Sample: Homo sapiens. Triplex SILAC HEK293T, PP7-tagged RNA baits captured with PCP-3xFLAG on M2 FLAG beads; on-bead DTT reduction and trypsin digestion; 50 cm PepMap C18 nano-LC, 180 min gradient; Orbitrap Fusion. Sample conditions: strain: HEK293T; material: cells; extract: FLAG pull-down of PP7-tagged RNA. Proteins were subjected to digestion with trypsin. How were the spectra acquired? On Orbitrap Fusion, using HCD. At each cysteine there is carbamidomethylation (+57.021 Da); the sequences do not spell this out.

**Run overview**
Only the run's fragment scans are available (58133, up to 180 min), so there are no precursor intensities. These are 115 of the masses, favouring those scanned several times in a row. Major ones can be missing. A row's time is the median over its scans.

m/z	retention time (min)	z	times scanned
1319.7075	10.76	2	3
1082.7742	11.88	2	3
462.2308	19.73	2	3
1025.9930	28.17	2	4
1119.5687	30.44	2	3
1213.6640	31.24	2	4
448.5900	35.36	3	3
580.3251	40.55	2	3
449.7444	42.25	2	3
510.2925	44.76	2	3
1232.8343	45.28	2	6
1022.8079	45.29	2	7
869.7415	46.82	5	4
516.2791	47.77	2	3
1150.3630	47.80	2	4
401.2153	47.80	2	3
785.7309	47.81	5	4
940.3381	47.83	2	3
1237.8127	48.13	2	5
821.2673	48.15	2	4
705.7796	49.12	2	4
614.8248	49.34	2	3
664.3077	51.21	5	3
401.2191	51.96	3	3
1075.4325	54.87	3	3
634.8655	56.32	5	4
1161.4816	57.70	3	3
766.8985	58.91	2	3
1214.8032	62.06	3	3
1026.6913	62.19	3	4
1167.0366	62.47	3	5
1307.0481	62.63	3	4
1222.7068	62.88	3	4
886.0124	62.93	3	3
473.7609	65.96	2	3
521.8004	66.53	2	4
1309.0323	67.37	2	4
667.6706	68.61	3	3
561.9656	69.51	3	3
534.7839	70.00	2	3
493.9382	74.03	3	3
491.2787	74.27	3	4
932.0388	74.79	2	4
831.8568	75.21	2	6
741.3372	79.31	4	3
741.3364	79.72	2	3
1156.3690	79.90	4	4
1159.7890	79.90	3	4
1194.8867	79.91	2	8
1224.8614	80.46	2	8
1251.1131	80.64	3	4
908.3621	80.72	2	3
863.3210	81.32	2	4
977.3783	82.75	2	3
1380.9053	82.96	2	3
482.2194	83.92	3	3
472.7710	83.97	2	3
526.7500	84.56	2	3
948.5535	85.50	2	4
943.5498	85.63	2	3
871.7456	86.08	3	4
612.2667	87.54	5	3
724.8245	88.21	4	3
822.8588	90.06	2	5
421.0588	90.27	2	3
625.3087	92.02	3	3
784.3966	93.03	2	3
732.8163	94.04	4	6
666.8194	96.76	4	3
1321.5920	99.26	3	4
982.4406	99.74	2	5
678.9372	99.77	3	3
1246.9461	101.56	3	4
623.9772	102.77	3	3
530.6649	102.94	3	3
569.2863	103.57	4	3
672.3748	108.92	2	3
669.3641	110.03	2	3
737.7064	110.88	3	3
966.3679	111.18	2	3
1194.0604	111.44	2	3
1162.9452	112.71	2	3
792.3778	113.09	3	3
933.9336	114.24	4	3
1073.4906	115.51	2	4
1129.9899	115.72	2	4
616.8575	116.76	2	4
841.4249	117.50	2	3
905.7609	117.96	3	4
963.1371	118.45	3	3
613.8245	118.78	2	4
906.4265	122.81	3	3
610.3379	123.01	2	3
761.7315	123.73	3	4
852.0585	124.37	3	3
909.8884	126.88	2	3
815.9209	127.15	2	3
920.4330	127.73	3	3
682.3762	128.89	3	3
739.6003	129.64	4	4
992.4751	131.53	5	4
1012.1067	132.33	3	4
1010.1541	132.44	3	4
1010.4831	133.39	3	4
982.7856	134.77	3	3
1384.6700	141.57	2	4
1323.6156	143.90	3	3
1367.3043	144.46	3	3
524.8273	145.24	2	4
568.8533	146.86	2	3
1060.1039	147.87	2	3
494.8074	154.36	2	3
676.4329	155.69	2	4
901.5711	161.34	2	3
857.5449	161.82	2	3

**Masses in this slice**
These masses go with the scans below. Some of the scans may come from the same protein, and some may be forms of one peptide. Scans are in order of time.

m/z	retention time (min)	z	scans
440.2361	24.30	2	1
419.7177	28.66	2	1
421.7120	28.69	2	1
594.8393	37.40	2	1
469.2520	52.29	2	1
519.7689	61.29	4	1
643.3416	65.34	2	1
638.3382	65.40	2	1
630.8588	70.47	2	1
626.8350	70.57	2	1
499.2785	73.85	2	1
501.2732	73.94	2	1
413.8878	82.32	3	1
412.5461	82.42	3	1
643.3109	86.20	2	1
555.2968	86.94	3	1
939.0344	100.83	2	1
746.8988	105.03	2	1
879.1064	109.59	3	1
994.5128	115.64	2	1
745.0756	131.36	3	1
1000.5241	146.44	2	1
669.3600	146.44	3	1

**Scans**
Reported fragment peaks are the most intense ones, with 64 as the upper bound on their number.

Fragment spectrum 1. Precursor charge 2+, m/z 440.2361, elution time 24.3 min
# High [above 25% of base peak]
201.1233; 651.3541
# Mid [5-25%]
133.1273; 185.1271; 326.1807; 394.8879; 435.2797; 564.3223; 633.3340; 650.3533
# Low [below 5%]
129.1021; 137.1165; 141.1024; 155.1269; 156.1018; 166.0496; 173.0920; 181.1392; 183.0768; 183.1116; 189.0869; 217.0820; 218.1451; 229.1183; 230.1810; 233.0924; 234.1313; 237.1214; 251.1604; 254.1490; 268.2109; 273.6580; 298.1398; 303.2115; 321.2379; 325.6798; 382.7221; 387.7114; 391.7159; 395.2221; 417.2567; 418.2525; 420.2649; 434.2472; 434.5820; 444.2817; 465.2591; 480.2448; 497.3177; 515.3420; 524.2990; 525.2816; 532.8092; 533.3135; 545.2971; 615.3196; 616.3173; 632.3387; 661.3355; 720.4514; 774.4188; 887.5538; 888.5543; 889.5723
Best hit: DISENK(+8.01)R(+10.01), secure
Protein: Heat shock cognate 71 kDa protein (HSPA8, P11142) (or a close relative)
Labelled peaks: y1 = 185.1271, y2 = 321.2379, y3 = 435.2797, y4 = 564.3223, y5 = 651.3541, y5++ = 326.1807, y6++ = 382.7221, b2 = 229.1183, y3-NH3 = 418.2525, y4-H2O++ = 273.6580, b3-H2O = 298.1398, a2 = 201.1233, int SE-CO = 189.0869, int SE = 217.0820, int NK(+8.01) = 251.1604

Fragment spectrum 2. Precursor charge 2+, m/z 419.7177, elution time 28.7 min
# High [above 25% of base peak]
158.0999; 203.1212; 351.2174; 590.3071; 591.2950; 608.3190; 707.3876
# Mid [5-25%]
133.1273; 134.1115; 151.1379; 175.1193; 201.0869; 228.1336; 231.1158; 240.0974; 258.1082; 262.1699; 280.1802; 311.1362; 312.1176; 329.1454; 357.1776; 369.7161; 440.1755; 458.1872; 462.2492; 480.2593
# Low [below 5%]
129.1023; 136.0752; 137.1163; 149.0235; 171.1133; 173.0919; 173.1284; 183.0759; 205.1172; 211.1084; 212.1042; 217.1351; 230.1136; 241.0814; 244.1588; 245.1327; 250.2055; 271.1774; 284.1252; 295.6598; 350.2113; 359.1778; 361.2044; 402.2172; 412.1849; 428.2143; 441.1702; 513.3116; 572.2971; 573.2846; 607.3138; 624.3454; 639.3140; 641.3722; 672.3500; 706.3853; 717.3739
Best hit: MVQEAEK(+4.03), secure
Protein: Heat shock cognate 71 kDa protein (HSPA8, P11142) (or a close relative)
Labelled peaks: y1 = 151.1379, y2 = 280.1802, y3 = 351.2174, y4 = 480.2593, y5 = 608.3190, y6 = 707.3876, b2 = 231.1158, b3 = 359.1778, y1-H2O = 133.1273, y1-NH3 = 134.1115, y2-H2O = 262.1699, y4-H2O = 462.2492, y5-H2O = 590.3071, y5-NH3 = 591.2950, y5-H2O++ = 295.6598, a2 = 203.1212, int EA-CO = 173.0919, int EA-H2O = 183.0759, int EA = 201.0869, int VQ = 228.1336, int QE-CO = 230.1136, int QE-H2O = 240.0974, int QE = 258.1082, int QEA-H2O = 311.1362, int QEA = 329.1454, int VQE = 357.1776, int VQEA = 428.2143, int QEAE = 458.1872

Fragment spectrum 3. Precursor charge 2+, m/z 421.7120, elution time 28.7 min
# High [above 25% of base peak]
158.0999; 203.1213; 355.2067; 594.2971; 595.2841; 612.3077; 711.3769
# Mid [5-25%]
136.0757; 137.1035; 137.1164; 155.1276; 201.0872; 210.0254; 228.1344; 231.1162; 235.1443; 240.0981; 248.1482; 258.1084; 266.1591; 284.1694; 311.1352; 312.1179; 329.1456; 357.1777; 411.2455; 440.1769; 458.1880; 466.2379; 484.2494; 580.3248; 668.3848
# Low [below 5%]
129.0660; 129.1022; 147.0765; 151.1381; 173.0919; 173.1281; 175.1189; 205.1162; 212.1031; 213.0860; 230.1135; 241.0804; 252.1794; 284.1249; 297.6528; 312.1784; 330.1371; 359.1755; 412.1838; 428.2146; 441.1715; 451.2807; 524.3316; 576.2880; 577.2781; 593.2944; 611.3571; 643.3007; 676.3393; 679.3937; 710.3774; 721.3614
Relative to scan 2, the neutral mass is about 3.99 Da heavier. Recurring here: scan 2's b2 and b3. Moved by the same mass: scan 2's y1 to 155.1276, y2 to 284.1694, y3 to 355.2067, y4 to 484.2494, y5 to 612.3077.
Best hit: MVQEAEK(+8.01), secure
Protein: Heat shock cognate 71 kDa protein (HSPA8, P11142) (or a close relative)
Labelled peaks: y1 = 155.1276, y2 = 284.1694, y3 = 355.2067, y4 = 484.2494, y5 = 612.3077, y6 = 711.3769, b2 = 231.1162, b3 = 359.1755, y1-H2O = 137.1164, y2-H2O = 266.1591, y4-H2O = 466.2379, y5-H2O = 594.2971, y5-NH3 = 595.2841, y5-H2O++ = 297.6528, a2 = 203.1213, int EA-CO = 173.0919, int EA = 201.0872, int VQ = 228.1344, int QE-CO = 230.1135, int QE-H2O = 240.0981, int QE = 258.1084, int QEA-H2O = 311.1352, int QEA = 329.1456, int VQE = 357.1777, int VQEA = 428.2146, int QEAE = 458.1880

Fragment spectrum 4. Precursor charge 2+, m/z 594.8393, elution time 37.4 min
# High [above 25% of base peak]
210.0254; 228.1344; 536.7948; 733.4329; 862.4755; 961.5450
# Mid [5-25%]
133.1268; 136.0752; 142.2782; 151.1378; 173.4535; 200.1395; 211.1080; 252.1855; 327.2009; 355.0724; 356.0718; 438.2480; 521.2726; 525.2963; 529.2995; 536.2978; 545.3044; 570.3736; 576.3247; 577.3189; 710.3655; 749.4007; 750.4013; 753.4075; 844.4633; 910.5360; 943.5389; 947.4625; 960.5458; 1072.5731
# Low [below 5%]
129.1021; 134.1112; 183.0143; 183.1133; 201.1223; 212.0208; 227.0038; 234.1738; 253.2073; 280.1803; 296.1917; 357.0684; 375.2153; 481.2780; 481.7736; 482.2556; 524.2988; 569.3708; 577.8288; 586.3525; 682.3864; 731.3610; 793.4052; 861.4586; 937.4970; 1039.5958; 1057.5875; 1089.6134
Best hit: VQVEYK(+4.03)GETK(+4.03), secure
Protein: Heat shock cognate 71 kDa protein (HSPA8, P11142) (or a close relative)
Labelled peaks: y1 = 151.1378, y2 = 252.1855, y4 = 438.2480, y5 = 570.3736, y6 = 733.4329, y7 = 862.4755, y8 = 961.5450, y8++ = 481.2780, y9++ = 545.3044, b2 = 228.1344, b3 = 327.2009, b8 = 937.4970, y1-H2O = 133.1268, y1-NH3 = 134.1112, y2-H2O = 234.1738, y7-H2O = 844.4633, y8-H2O = 943.5389, y9-NH3 = 1072.5731, y9-H2O++ = 536.2978, y9-NH3++ = 536.7948, b2-NH3 = 211.1080, a2 = 200.1395, int YK(+4.03) = 296.1917, int EYK(+4.03)G = 482.2556, int VEYK(+4.03) = 524.2988, Y immonium = 136.0752

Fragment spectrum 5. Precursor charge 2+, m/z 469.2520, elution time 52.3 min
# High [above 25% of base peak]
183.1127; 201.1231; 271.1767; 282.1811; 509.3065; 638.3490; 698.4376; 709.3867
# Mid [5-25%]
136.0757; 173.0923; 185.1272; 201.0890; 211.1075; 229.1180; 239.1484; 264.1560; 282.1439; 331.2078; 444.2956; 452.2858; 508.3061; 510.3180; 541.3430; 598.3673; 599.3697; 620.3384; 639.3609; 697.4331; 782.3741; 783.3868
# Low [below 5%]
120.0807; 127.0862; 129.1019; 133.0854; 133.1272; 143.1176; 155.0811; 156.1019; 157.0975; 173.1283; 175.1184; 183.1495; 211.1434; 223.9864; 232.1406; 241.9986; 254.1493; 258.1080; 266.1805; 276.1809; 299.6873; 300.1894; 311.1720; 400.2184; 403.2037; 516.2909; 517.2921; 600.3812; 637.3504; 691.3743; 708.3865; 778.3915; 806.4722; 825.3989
Best hit: EVAEGGLPR(+10.01), secure
Protein: Spindlin interactor and repressor of chromatin-binding protein (SPINDOC, Q9BUA3)
Labelled peaks: y1 = 185.1272, y2 = 282.1811, y4 = 452.2858, y5 = 509.3065, y6 = 638.3490, y7 = 709.3867, b2 = 229.1180, y6-H2O = 620.3384, y7-H2O = 691.3743, b2-H2O = 211.1075, b3-H2O = 282.1439, a2 = 201.1231, int AE-CO = 173.0923, int LP-CO = 183.1495, int AE = 201.0890, int LP = 211.1434, int AEG = 258.1080

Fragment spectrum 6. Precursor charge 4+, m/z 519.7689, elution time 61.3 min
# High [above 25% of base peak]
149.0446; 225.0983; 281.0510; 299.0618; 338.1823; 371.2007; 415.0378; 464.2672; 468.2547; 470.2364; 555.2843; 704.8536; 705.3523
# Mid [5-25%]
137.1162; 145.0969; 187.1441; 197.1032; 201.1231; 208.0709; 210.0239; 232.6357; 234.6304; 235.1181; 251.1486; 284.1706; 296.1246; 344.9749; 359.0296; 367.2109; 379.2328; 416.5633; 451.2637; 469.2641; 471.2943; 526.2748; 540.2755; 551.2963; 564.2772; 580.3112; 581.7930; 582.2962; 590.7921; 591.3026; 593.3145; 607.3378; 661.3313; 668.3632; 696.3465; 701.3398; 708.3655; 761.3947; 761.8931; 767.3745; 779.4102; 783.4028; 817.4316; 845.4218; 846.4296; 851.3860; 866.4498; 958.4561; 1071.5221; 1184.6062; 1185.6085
Best hit: SHILEQHPHTLDLSPSEK(+8.01), secure
Protein: Spindlin interactor and repressor of chromatin-binding protein (SPINDOC, Q9BUA3)
Labelled peaks: y2 = 284.1706, y3 = 371.2007, y4 = 468.2547, y4++ = 234.6304, y5 = 555.2843, y6 = 668.3632, y7 = 783.4028, b2 = 225.0983, b3 = 338.1823, b4 = 451.2637, b5 = 580.3112, b6 = 708.3655, b7 = 845.4218, b9++ = 540.2755, b10++ = 590.7921, b12++ = 704.8536, b12+++ = 470.2364, b13++ = 761.3947, y1-H2O = 137.1162, b10-H2O++ = 581.7930, b12-NH3++ = 696.3465, a2 = 197.1032, a7 = 817.4316, int LS = 201.1231, int HP = 235.1181, int HI = 251.1486, int PHTLD = 564.2772, b10-H2O++ iso1 = 582.2962, b12++ iso1 = 705.3523, b13++ iso1 = 761.8931, b7 iso1 = 846.4296

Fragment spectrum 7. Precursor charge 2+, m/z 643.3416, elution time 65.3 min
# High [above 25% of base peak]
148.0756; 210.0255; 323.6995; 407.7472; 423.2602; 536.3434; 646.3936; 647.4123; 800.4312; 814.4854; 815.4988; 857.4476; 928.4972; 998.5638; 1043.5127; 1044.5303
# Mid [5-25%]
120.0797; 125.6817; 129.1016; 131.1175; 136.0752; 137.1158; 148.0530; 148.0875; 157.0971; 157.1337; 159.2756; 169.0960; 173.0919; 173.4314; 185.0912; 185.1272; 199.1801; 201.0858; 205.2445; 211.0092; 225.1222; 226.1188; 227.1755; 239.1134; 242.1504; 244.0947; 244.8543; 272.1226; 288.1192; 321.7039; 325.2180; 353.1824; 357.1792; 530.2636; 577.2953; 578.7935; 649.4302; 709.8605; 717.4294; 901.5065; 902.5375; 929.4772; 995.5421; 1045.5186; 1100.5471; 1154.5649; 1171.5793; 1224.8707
Best hit: AESPSPAPPPGLR(+10.01), secure
Protein: Spindlin interactor and repressor of chromatin-binding protein (SPINDOC, Q9BUA3)
Labelled peaks: y1 = 185.1272, y6 = 646.3936, y6++ = 323.6995, y7 = 717.4294, y8 = 814.4854, y8++ = 407.7472, y9 = 901.5065, y10 = 998.5638, b2 = 201.0858, b3 = 288.1192, a2 = 173.0919, int SPS = 272.1226, int PSPA = 353.1824

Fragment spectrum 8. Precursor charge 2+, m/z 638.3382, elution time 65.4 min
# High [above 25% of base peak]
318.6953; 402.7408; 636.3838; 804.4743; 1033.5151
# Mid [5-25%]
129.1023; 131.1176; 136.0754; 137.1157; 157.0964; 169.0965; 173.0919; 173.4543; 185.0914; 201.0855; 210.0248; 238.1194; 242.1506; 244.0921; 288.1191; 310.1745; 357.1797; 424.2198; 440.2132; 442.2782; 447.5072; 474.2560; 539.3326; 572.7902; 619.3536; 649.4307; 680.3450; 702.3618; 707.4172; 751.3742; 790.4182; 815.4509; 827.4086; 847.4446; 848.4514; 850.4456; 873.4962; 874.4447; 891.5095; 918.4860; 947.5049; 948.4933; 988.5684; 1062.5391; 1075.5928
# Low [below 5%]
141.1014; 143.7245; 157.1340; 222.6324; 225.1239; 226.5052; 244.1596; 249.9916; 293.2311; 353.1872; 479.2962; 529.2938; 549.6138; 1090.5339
Compared with scan 7, the neutral mass is about 10.01 Da lighter. Shared peaks include scan 7's b2 and b3. Shifted by that mass, divided by the ion's charge: that scan's y6 to 636.3838, y6++ to 318.6953, y7 to 707.4172, y8 to 804.4743, y8++ to 402.7408.
Best hit: AESPSPAPPPGLR, secure
Protein: Spindlin interactor and repressor of chromatin-binding protein (SPINDOC, Q9BUA3)
Labelled peaks: y4 = 442.2782, y5 = 539.3326, y6 = 636.3838, y6++ = 318.6953, y7 = 707.4172, y8 = 804.4743, y8++ = 402.7408, y9 = 891.5095, y10 = 988.5684, y11 = 1075.5928, b2 = 201.0855, b3 = 288.1191, y6-NH3 = 619.3536, y9-H2O = 873.4962, y11-H2O++ = 529.2938, a2 = 173.0919, int PA-CO = 141.1014, int SP-CO = 157.0964, int PA = 169.0965, int SP = 185.0914

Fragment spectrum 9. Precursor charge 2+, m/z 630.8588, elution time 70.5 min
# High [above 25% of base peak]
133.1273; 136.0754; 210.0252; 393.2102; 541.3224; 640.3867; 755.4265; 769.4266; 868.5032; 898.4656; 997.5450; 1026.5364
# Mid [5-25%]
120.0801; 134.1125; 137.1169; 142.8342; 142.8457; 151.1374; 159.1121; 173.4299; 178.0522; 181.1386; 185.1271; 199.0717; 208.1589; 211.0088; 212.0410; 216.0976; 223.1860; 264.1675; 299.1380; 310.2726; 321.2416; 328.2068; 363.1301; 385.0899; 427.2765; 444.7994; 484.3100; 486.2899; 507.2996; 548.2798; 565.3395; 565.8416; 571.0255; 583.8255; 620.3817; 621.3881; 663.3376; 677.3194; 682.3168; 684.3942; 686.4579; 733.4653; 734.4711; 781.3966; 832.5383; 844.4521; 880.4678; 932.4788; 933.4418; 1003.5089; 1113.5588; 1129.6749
Best hit: MK(+4.03)EIAEAYLGK(+4.03), secure
Protein: Heat shock cognate 71 kDa protein (HSPA8, P11142)
Labelled peaks: y1 = 151.1374, y2 = 208.1589, y3 = 321.2416, y4 = 484.3100, y6 = 684.3942, y7 = 755.4265, y8 = 868.5032, y9 = 997.5450, y10 = 1129.6749, y10++ = 565.3395, b2 = 264.1675, b3 = 393.2102, y1-H2O = 133.1273, y1-NH3 = 134.1125, Y immonium = 136.0754

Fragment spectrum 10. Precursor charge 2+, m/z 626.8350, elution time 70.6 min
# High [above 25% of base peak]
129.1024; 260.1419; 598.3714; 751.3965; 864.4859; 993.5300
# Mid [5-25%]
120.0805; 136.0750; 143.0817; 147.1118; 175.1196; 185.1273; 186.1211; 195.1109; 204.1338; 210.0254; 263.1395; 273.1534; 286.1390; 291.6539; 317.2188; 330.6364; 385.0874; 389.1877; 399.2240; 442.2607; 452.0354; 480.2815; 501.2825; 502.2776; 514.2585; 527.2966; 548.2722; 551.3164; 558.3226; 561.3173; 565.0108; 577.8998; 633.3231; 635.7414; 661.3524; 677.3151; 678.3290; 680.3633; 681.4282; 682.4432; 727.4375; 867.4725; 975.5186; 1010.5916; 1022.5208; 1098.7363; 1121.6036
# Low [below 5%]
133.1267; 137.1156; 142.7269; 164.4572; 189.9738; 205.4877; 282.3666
Best hit: MKEIAEAYLGK, secure
Protein: Heat shock cognate 71 kDa protein (HSPA8, P11142)
Labelled peaks: y1 = 147.1118, y2 = 204.1338, y3 = 317.2188, y4 = 480.2815, y5 = 551.3164, y6 = 680.3633, y7 = 751.3965, y8 = 864.4859, y9 = 993.5300, y10 = 1121.6036, y10++ = 561.3173, b2 = 260.1419, b3 = 389.1877, b4 = 502.2776, y1-H2O = 129.1024, y9-H2O = 975.5186, int IA = 185.1273, Y immonium = 136.0750

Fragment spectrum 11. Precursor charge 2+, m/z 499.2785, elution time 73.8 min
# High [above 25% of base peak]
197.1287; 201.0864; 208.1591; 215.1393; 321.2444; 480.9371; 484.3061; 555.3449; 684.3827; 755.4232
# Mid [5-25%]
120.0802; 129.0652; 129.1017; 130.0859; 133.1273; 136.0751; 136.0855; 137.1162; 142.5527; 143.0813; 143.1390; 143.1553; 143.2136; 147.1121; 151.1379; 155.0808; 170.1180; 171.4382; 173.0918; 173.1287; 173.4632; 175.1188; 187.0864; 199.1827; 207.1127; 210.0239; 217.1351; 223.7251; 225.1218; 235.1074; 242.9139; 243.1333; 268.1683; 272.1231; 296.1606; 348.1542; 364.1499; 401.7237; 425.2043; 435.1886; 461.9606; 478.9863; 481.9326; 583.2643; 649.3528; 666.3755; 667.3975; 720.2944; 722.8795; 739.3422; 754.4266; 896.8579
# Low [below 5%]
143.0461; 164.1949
Relative to scan 9, this peptide measures about 263.16 Da lighter. Recurring here: that scan's y1, y2, y3, y4, y6 and y7.
Best hit: EIAEAYLGK(+4.03), secure
Protein: Heat shock cognate 71 kDa protein (HSPA8, P11142)
Labelled peaks: y1 = 151.1379, y2 = 208.1591, y3 = 321.2444, y4 = 484.3061, y5 = 555.3449, y6 = 684.3827, y7 = 755.4232, b2 = 243.1333, y1-H2O = 133.1273, y6-H2O = 666.3755, b2-H2O = 225.1218, b3-H2O = 296.1606, b4-H2O = 425.2043, a2 = 215.1393, int AE-CO = 173.0918, int AE = 201.0864, int AY-CO = 207.1127, int AY = 235.1074, int AEA = 272.1231, int EAY = 364.1499, int AEAY = 435.1886, Y immonium = 136.0751

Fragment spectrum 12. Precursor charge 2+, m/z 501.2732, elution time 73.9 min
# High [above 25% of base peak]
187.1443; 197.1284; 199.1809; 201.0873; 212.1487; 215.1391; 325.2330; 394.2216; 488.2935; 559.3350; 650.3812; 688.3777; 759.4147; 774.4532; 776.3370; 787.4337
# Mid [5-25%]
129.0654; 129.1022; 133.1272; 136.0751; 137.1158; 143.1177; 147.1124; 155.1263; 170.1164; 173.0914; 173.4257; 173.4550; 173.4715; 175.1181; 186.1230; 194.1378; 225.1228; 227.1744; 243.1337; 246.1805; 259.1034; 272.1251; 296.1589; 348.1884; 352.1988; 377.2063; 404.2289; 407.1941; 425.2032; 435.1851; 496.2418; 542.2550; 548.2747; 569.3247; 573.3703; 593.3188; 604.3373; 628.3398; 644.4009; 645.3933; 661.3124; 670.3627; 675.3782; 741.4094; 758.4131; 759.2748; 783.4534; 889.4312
Relative to scan 11, this peptide measures about 3.99 Da heavier. The peaks in common include scan 11's b2. Moved by the same mass: scan 11's y1 to 155.1263, y2 to 212.1487, y3 to 325.2330, y4 to 488.2935, y5 to 559.3350.
Best hit: EIAEAYLGK(+8.01), secure
Protein: Heat shock cognate 71 kDa protein (HSPA8, P11142)
Labelled peaks: y1 = 155.1263, y2 = 212.1487, y3 = 325.2330, y4 = 488.2935, y5 = 559.3350, y6 = 688.3777, y7 = 759.4147, b2 = 243.1337, y1-H2O = 137.1158, y2-H2O = 194.1378, y6-H2O = 670.3627, y7-H2O = 741.4094, b2-H2O = 225.1228, b3-H2O = 296.1589, b4-H2O = 425.2032, b5-H2O = 496.2418, a2 = 215.1391, int AE-CO = 173.0914, int AE = 201.0873, int AEA = 272.1251, int AEAY = 435.1851, Y immonium = 136.0751

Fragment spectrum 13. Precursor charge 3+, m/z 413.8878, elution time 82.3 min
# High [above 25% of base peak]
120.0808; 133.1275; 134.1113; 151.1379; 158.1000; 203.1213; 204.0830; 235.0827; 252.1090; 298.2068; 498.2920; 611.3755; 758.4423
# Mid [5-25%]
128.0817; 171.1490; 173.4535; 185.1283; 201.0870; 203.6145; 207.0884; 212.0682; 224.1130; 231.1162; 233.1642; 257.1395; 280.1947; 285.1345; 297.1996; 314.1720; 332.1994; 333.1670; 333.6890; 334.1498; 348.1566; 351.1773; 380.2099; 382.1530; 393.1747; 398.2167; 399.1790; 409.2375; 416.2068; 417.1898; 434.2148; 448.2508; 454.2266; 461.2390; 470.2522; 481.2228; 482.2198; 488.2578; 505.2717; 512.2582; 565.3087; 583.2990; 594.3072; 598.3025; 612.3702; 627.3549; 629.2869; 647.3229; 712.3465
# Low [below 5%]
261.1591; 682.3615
Best hit: MVNHFIAEFK(+4.03), secure
Protein: Heat shock cognate 71 kDa protein (HSPA8, P11142)
Labelled peaks: y1 = 151.1379, y2 = 298.2068, y4 = 498.2920, y5 = 611.3755, y6 = 758.4423, y7++ = 448.2508, y8++ = 505.2717, b2 = 231.1162, b4 = 482.2198, b5 = 629.2869, y1-H2O = 133.1275, y1-NH3 = 134.1113, y2-H2O = 280.1947, y3-H2O = 409.2375, a2 = 203.1213, a4 = 454.2266, int IA = 185.1283, int AE = 201.0870, int NH-CO = 224.1130, int FI-CO = 233.1642, int NH = 252.1090, int HF-CO = 257.1395, int FI = 261.1591, int HF = 285.1345, int IAE = 314.1720, int FIA = 332.1994, int AEF = 348.1566, int VNH = 351.1773, int HFI = 398.2167, int NHF = 399.1790, int FIAE = 461.2390, int NHFI = 512.2582, F immonium = 120.0808

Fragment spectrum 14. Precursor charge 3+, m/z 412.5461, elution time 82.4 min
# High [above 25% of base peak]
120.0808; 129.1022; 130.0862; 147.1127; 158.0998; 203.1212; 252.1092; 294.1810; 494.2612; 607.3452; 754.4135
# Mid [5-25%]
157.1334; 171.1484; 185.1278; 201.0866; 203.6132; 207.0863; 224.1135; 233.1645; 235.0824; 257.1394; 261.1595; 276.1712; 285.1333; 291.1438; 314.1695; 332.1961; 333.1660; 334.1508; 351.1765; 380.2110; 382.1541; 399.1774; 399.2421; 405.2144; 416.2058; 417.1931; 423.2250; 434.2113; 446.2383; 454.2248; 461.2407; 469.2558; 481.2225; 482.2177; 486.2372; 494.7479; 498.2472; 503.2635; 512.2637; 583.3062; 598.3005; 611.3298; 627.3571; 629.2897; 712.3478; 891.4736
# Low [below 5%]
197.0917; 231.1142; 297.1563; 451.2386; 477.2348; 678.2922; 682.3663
Relative to scan 13, the neutral mass is about 4.03 Da lighter. Shared peaks include scan 13's b2, b4 and b5. Moved by the same mass: scan 13's y1 to 147.1127, y2 to 294.1810, y4 to 494.2612, y5 to 607.3452, y6 to 754.4135.
Best hit: MVNHFIAEFK, secure
Protein: Heat shock cognate 71 kDa protein (HSPA8, P11142)
Labelled peaks: y1 = 147.1127, y2 = 294.1810, y3 = 423.2250, y4 = 494.2612, y5 = 607.3452, y6 = 754.4135, y7 = 891.4736, y7++ = 446.2383, y8++ = 503.2635, b2 = 231.1142, b4 = 482.2177, b5 = 629.2897, y1-H2O = 129.1022, y1-NH3 = 130.0862, y2-H2O = 276.1712, y3-H2O = 405.2144, y4-NH3 = 477.2348, y8-NH3++ = 494.7479, a2 = 203.1212, a4 = 454.2248, int IA-CO = 157.1334, int IA = 185.1278, int AE = 201.0866, int NH-CO = 224.1135, int FI-CO = 233.1645, int NH = 252.1092, int HF-CO = 257.1394, int FI = 261.1595, int HF = 285.1333, int IAE = 314.1695, int FIA = 332.1961, int VNH = 351.1765, int NHF = 399.1774, int FIAE = 461.2407, int HFIA = 469.2558, int VNHF = 498.2472, int NHFI = 512.2637, F immonium = 120.0808

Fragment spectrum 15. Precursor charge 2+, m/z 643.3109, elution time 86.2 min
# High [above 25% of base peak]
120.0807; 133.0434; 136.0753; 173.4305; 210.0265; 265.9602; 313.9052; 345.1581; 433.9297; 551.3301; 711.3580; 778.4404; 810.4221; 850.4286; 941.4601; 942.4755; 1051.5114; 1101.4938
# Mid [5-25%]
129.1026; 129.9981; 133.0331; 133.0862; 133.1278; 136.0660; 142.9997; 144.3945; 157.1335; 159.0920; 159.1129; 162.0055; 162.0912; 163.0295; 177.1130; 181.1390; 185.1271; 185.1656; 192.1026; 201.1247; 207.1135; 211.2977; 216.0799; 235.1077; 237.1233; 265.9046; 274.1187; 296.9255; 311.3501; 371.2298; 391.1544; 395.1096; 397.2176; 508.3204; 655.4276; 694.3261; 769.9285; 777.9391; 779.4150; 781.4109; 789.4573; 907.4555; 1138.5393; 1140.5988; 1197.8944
Best hit: ALCMVCGAEIR(+6.02), secure
Protein: Spindlin interactor and repressor of chromatin-binding protein (SPINDOC, Q9BUA3)
Labelled peaks: y1 = 181.1390, y5 = 551.3301, y6 = 711.3580, y7 = 810.4221, y8 = 941.4601, y9 = 1101.4938, b2 = 185.1271, b3 = 345.1581, y6-NH3 = 694.3261, a2 = 157.1335, C(cam) immonium = 133.0434

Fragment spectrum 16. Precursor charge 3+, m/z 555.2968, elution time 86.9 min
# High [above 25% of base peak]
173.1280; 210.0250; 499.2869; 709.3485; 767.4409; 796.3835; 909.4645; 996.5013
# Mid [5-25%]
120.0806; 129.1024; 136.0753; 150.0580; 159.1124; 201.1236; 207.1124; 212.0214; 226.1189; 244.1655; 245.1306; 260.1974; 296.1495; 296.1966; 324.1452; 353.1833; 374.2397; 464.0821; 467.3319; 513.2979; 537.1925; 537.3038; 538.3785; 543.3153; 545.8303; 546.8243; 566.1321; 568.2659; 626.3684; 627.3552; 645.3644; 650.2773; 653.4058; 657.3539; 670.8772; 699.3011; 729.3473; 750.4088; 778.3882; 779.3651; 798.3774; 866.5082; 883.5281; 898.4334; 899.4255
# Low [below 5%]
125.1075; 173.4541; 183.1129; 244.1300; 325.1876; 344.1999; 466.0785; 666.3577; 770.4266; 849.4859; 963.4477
Best hit: HWPFMVVNDAGR(+6.02)PK(+4.03), secure
Protein: Heat shock cognate 71 kDa protein (HSPA8, P11142)
Labelled peaks: y4 = 467.3319, y5 = 538.3785, y6 = 653.4058, y7 = 767.4409, y8 = 866.5082, y12++ = 670.8772, b2 = 324.1452, b4 = 568.2659, b5 = 699.3011, b6 = 798.3774, y7-NH3 = 750.4088, y8-NH3 = 849.4859, a2 = 296.1495, F immonium = 120.0806

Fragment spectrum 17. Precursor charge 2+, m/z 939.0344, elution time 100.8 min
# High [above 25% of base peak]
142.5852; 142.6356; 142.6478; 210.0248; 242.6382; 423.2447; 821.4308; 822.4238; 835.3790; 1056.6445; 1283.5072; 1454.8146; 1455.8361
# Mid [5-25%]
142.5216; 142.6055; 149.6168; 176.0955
Best hit: GLR(+10.01)PLELPAVPATEPGNK(+8.01), uncertain
Protein: Spindlin interactor and repressor of chromatin-binding protein (SPINDOC, Q9BUA3), if the peptide is right
Labelled peaks: y4 = 423.2447, y8 = 821.4308, b10 = 1056.6445, b14 = 1454.8146

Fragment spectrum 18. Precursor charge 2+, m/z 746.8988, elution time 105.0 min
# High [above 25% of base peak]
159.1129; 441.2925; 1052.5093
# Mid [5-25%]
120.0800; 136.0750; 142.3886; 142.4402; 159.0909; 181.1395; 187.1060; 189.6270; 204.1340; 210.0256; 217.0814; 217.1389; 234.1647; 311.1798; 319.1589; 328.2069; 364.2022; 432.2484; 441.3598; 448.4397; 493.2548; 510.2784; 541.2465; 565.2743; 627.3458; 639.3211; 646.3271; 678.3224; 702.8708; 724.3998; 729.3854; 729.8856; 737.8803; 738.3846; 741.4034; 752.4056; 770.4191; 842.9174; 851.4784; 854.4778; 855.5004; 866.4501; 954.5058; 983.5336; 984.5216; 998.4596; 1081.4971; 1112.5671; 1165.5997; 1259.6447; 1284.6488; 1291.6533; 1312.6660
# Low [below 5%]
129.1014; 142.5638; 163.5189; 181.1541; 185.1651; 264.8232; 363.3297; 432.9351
Best hit: AR(+6.02)FEELNADLFR(+6.02), secure
Protein: Heat shock cognate 71 kDa protein (HSPA8, P11142) (or a close relative)
Labelled peaks: y1 = 181.1395, y2 = 328.2069, y3 = 441.2925, y5 = 627.3458, y6 = 741.4034, y7 = 854.4778, y8 = 983.5336, y9 = 1112.5671, y10 = 1259.6447, b2 = 234.1647, b4 = 510.2784, b5 = 639.3211, b6 = 752.4056, b7 = 866.4501, b9 = 1052.5093, b10 = 1165.5997, b11 = 1312.6660, y2-NH3 = 311.1798, y11-NH3++ = 702.8708, b2-NH3 = 217.1389, b3-NH3 = 364.2022, b4-NH3 = 493.2548, parent-NH3++ = 738.3846, F immonium = 120.0800

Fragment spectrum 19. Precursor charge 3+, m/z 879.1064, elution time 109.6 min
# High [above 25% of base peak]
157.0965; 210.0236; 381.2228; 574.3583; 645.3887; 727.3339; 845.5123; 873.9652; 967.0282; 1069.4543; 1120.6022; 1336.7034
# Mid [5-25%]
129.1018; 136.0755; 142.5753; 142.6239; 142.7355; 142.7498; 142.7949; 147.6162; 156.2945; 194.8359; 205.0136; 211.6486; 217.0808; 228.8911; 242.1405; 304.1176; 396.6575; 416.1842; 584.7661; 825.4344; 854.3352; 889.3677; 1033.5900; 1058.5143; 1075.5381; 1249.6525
Best hit: VGAGDTSDWPTVLSESSTTVAGK(+8.01)PEK(+8.01), probable
Protein: Spindlin interactor and repressor of chromatin-binding protein (SPINDOC, Q9BUA3)
Labelled peaks: y3 = 381.2228, y5 = 574.3583, y6 = 645.3887, y8 = 845.5123, y10 = 1033.5900, y11 = 1120.6022, y12 = 1249.6525, y13 = 1336.7034, y16++ = 825.4344, y17++ = 873.9652, y18++ = 967.0282, b2 = 157.0965, b9 = 889.3677, b11-H2O = 1069.4543, a2 = 129.1018, int DT = 217.0808

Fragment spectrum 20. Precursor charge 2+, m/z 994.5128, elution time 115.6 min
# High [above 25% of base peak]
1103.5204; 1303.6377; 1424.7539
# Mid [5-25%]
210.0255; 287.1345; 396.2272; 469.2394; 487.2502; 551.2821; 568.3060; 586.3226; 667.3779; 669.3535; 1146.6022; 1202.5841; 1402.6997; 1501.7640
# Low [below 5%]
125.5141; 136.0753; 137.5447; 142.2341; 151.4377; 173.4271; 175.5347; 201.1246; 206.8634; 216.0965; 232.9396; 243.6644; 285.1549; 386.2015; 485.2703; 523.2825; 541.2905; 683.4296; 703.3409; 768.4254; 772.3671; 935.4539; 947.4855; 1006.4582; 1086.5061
Best hit: TVTNAVVTVPAYFNDSQR(+6.02), secure
Protein: Heat shock cognate 71 kDa protein (HSPA8, P11142)
Labelled peaks: y3 = 396.2272, y6 = 772.3671, y8 = 1006.4582, y9 = 1103.5204, y10 = 1202.5841, y11 = 1303.6377, y12 = 1402.6997, y13 = 1501.7640, b2 = 201.1246, b5 = 487.2502, b6 = 586.3226, y9-NH3 = 1086.5061, b5-H2O = 469.2394, b6-H2O = 568.3060, b7-H2O = 667.3779, b8-H2O = 768.4254, int TN = 216.0965, int NAV = 285.1549, int TNA = 287.1345, int VTNA = 386.2015, Y immonium = 136.0753

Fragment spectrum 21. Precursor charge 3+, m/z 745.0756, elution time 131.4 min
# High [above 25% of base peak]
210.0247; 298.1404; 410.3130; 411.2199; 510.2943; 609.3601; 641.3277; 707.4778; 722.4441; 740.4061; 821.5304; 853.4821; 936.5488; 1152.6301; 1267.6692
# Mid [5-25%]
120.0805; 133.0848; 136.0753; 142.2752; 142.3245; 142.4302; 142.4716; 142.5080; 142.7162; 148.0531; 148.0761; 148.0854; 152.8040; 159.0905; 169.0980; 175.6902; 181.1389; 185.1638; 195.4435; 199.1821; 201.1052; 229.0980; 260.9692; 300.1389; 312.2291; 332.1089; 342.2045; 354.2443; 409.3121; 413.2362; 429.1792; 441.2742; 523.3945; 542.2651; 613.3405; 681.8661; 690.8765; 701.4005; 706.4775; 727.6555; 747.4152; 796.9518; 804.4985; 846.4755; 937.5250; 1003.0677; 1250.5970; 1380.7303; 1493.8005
Best hit: MPAEIVVLLDSEDNPSLPK(+4.03)R(+6.02), secure
Protein: Spindlin interactor and repressor of chromatin-binding protein (SPINDOC, Q9BUA3)
Labelled peaks: y1 = 181.1389, y3 = 410.3130, y4 = 523.3945, y6 = 707.4778, y6++ = 354.2443, y7 = 821.5304, y8 = 936.5488, y10 = 1152.6301, y11 = 1267.6692, y12 = 1380.7303, y12++ = 690.8765, y13 = 1493.8005, y13++ = 747.4152, y14++ = 796.9518, y15++ = 846.4755, y18++ = 1003.0677, y19+++ = 701.4005, b2 = 229.0980, b3 = 300.1389, b4 = 429.1792, b5 = 542.2651, b6 = 641.3277, b7 = 740.4061, b8 = 853.4821, y7-NH3 = 804.4985, y12-H2O++ = 681.8661, a2 = 201.1052, a6 = 613.3405, int PA = 169.0980, int PAE = 298.1404, int IVV = 312.2291, int DSE = 332.1089, int EIV = 342.2045, int EIVV = 441.2742, int PAEIV = 510.2943, int PAEIVV = 609.3601

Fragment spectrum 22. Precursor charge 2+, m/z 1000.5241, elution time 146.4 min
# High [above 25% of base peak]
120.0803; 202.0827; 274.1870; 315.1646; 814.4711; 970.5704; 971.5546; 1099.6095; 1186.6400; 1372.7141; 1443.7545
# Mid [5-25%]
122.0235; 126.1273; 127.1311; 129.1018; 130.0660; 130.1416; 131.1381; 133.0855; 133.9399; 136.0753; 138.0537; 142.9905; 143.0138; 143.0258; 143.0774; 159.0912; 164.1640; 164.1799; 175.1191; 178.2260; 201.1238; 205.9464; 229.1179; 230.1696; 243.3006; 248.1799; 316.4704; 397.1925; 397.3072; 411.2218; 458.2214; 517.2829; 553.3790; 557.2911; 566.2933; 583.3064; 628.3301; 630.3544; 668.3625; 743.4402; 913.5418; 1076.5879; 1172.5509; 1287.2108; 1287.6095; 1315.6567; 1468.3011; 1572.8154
Best hit: SNILEAWSEGVALLQDVR, secure
Protein: Spindlin interactor and repressor of chromatin-binding protein (SPINDOC, Q9BUA3)
Labelled peaks: y1 = 175.1191, y2 = 274.1870, y5 = 630.3544, y6 = 743.4402, y7 = 814.4711, y8 = 913.5418, y9 = 970.5704, y10 = 1099.6095, y11 = 1186.6400, y12 = 1372.7141, y13 = 1443.7545, y14 = 1572.8154, b2 = 202.0827, b3 = 315.1646, b5 = 557.2911, b6 = 628.3301, b4-NH3 = 411.2218, W immonium = 159.0912

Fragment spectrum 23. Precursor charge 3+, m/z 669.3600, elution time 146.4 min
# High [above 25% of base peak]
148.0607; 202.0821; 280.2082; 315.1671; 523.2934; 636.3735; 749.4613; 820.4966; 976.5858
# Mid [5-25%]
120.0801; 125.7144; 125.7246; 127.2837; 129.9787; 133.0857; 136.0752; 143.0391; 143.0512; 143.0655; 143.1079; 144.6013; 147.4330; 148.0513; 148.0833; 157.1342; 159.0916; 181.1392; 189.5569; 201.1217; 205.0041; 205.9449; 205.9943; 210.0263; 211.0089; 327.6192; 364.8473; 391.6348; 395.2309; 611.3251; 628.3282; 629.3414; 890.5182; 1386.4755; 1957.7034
Compared with scan 22, this peptide measures about 6.02 Da heavier. The peaks in common include that scan's b2, b3 and b6. Moved by the same mass: scan 22's y1 to 181.1392, y2 to 280.2082, y5 to 636.3735, y6 to 749.4613, y7 to 820.4966.
Best hit: SNILEAWSEGVALLQDVR(+6.02), secure
Protein: Spindlin interactor and repressor of chromatin-binding protein (SPINDOC, Q9BUA3)
Labelled peaks: y1 = 181.1392, y2 = 280.2082, y3 = 395.2309, y4 = 523.2934, y5 = 636.3735, y6 = 749.4613, y7 = 820.4966, y9 = 976.5858, b2 = 202.0821, b3 = 315.1671, b6 = 628.3282, W immonium = 159.0916

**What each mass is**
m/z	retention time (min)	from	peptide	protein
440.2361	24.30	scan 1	DISENK(+8.01)R(+10.01)	HSPA8 (or a close relative)
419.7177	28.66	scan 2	MVQEAEK(+4.03)	HSPA8 (or a close relative)
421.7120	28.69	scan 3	MVQEAEK(+8.01)	HSPA8 (or a close relative)
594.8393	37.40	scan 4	VQVEYK(+4.03)GETK(+4.03)	HSPA8 (or a close relative)
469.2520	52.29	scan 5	EVAEGGLPR(+10.01)	SPINDOC
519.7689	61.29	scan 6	SHILEQHPHTLDLSPSEK(+8.01)	SPINDOC
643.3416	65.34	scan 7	AESPSPAPPPGLR(+10.01)	SPINDOC
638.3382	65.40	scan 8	AESPSPAPPPGLR	SPINDOC
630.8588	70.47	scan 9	MK(+4.03)EIAEAYLGK(+4.03)	HSPA8
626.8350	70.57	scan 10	MKEIAEAYLGK	HSPA8
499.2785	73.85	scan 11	EIAEAYLGK(+4.03)	HSPA8
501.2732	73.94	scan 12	EIAEAYLGK(+8.01)	HSPA8
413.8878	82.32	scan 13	MVNHFIAEFK(+4.03)	HSPA8
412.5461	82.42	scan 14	MVNHFIAEFK	HSPA8
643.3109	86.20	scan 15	ALCMVCGAEIR(+6.02)	SPINDOC
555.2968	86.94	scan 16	HWPFMVVNDAGR(+6.02)PK(+4.03)	HSPA8
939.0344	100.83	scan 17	GLR(+10.01)PLELPAVPATEPGNK(+8.01) (only a guess)	SPINDOC, if the peptide is right
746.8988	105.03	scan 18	AR(+6.02)FEELNADLFR(+6.02)	HSPA8 (or a close relative)
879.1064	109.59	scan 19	VGAGDTSDWPTVLSESSTTVAGK(+8.01)PEK(+8.01)	SPINDOC
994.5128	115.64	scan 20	TVTNAVVTVPAYFNDSQR(+6.02)	HSPA8
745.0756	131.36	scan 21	MPAEIVVLLDSEDNPSLPK(+4.03)R(+6.02)	SPINDOC
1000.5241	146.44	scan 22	SNILEAWSEGVALLQDVR	SPINDOC
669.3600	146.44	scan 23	SNILEAWSEGVALLQDVR(+6.02)	SPINDOC

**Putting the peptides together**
- Scans 1, 2, 3, 4, 9, 10, 11, 12, 13, 14, 16, 18 and 20: 9 peptides of Heat shock cognate 71 kDa protein (HSPA8, P11142). These scans cover residues 89-112, 127-155, 237-246, 252-258, 300-311 and 518-524 of its 646 residues. 4 of the peptides could also come from a close relative.
- Scans 5, 6, 7, 8, 15, 19, 21, 22 and 23: 7 peptides of Spindlin interactor and repressor of chromatin-binding protein (SPINDOC, Q9BUA3). These scans cover residues 89-99, 108-143, 171-190, 297-318 and 352-377 of its 381 residues. Scan 17 may belong here too.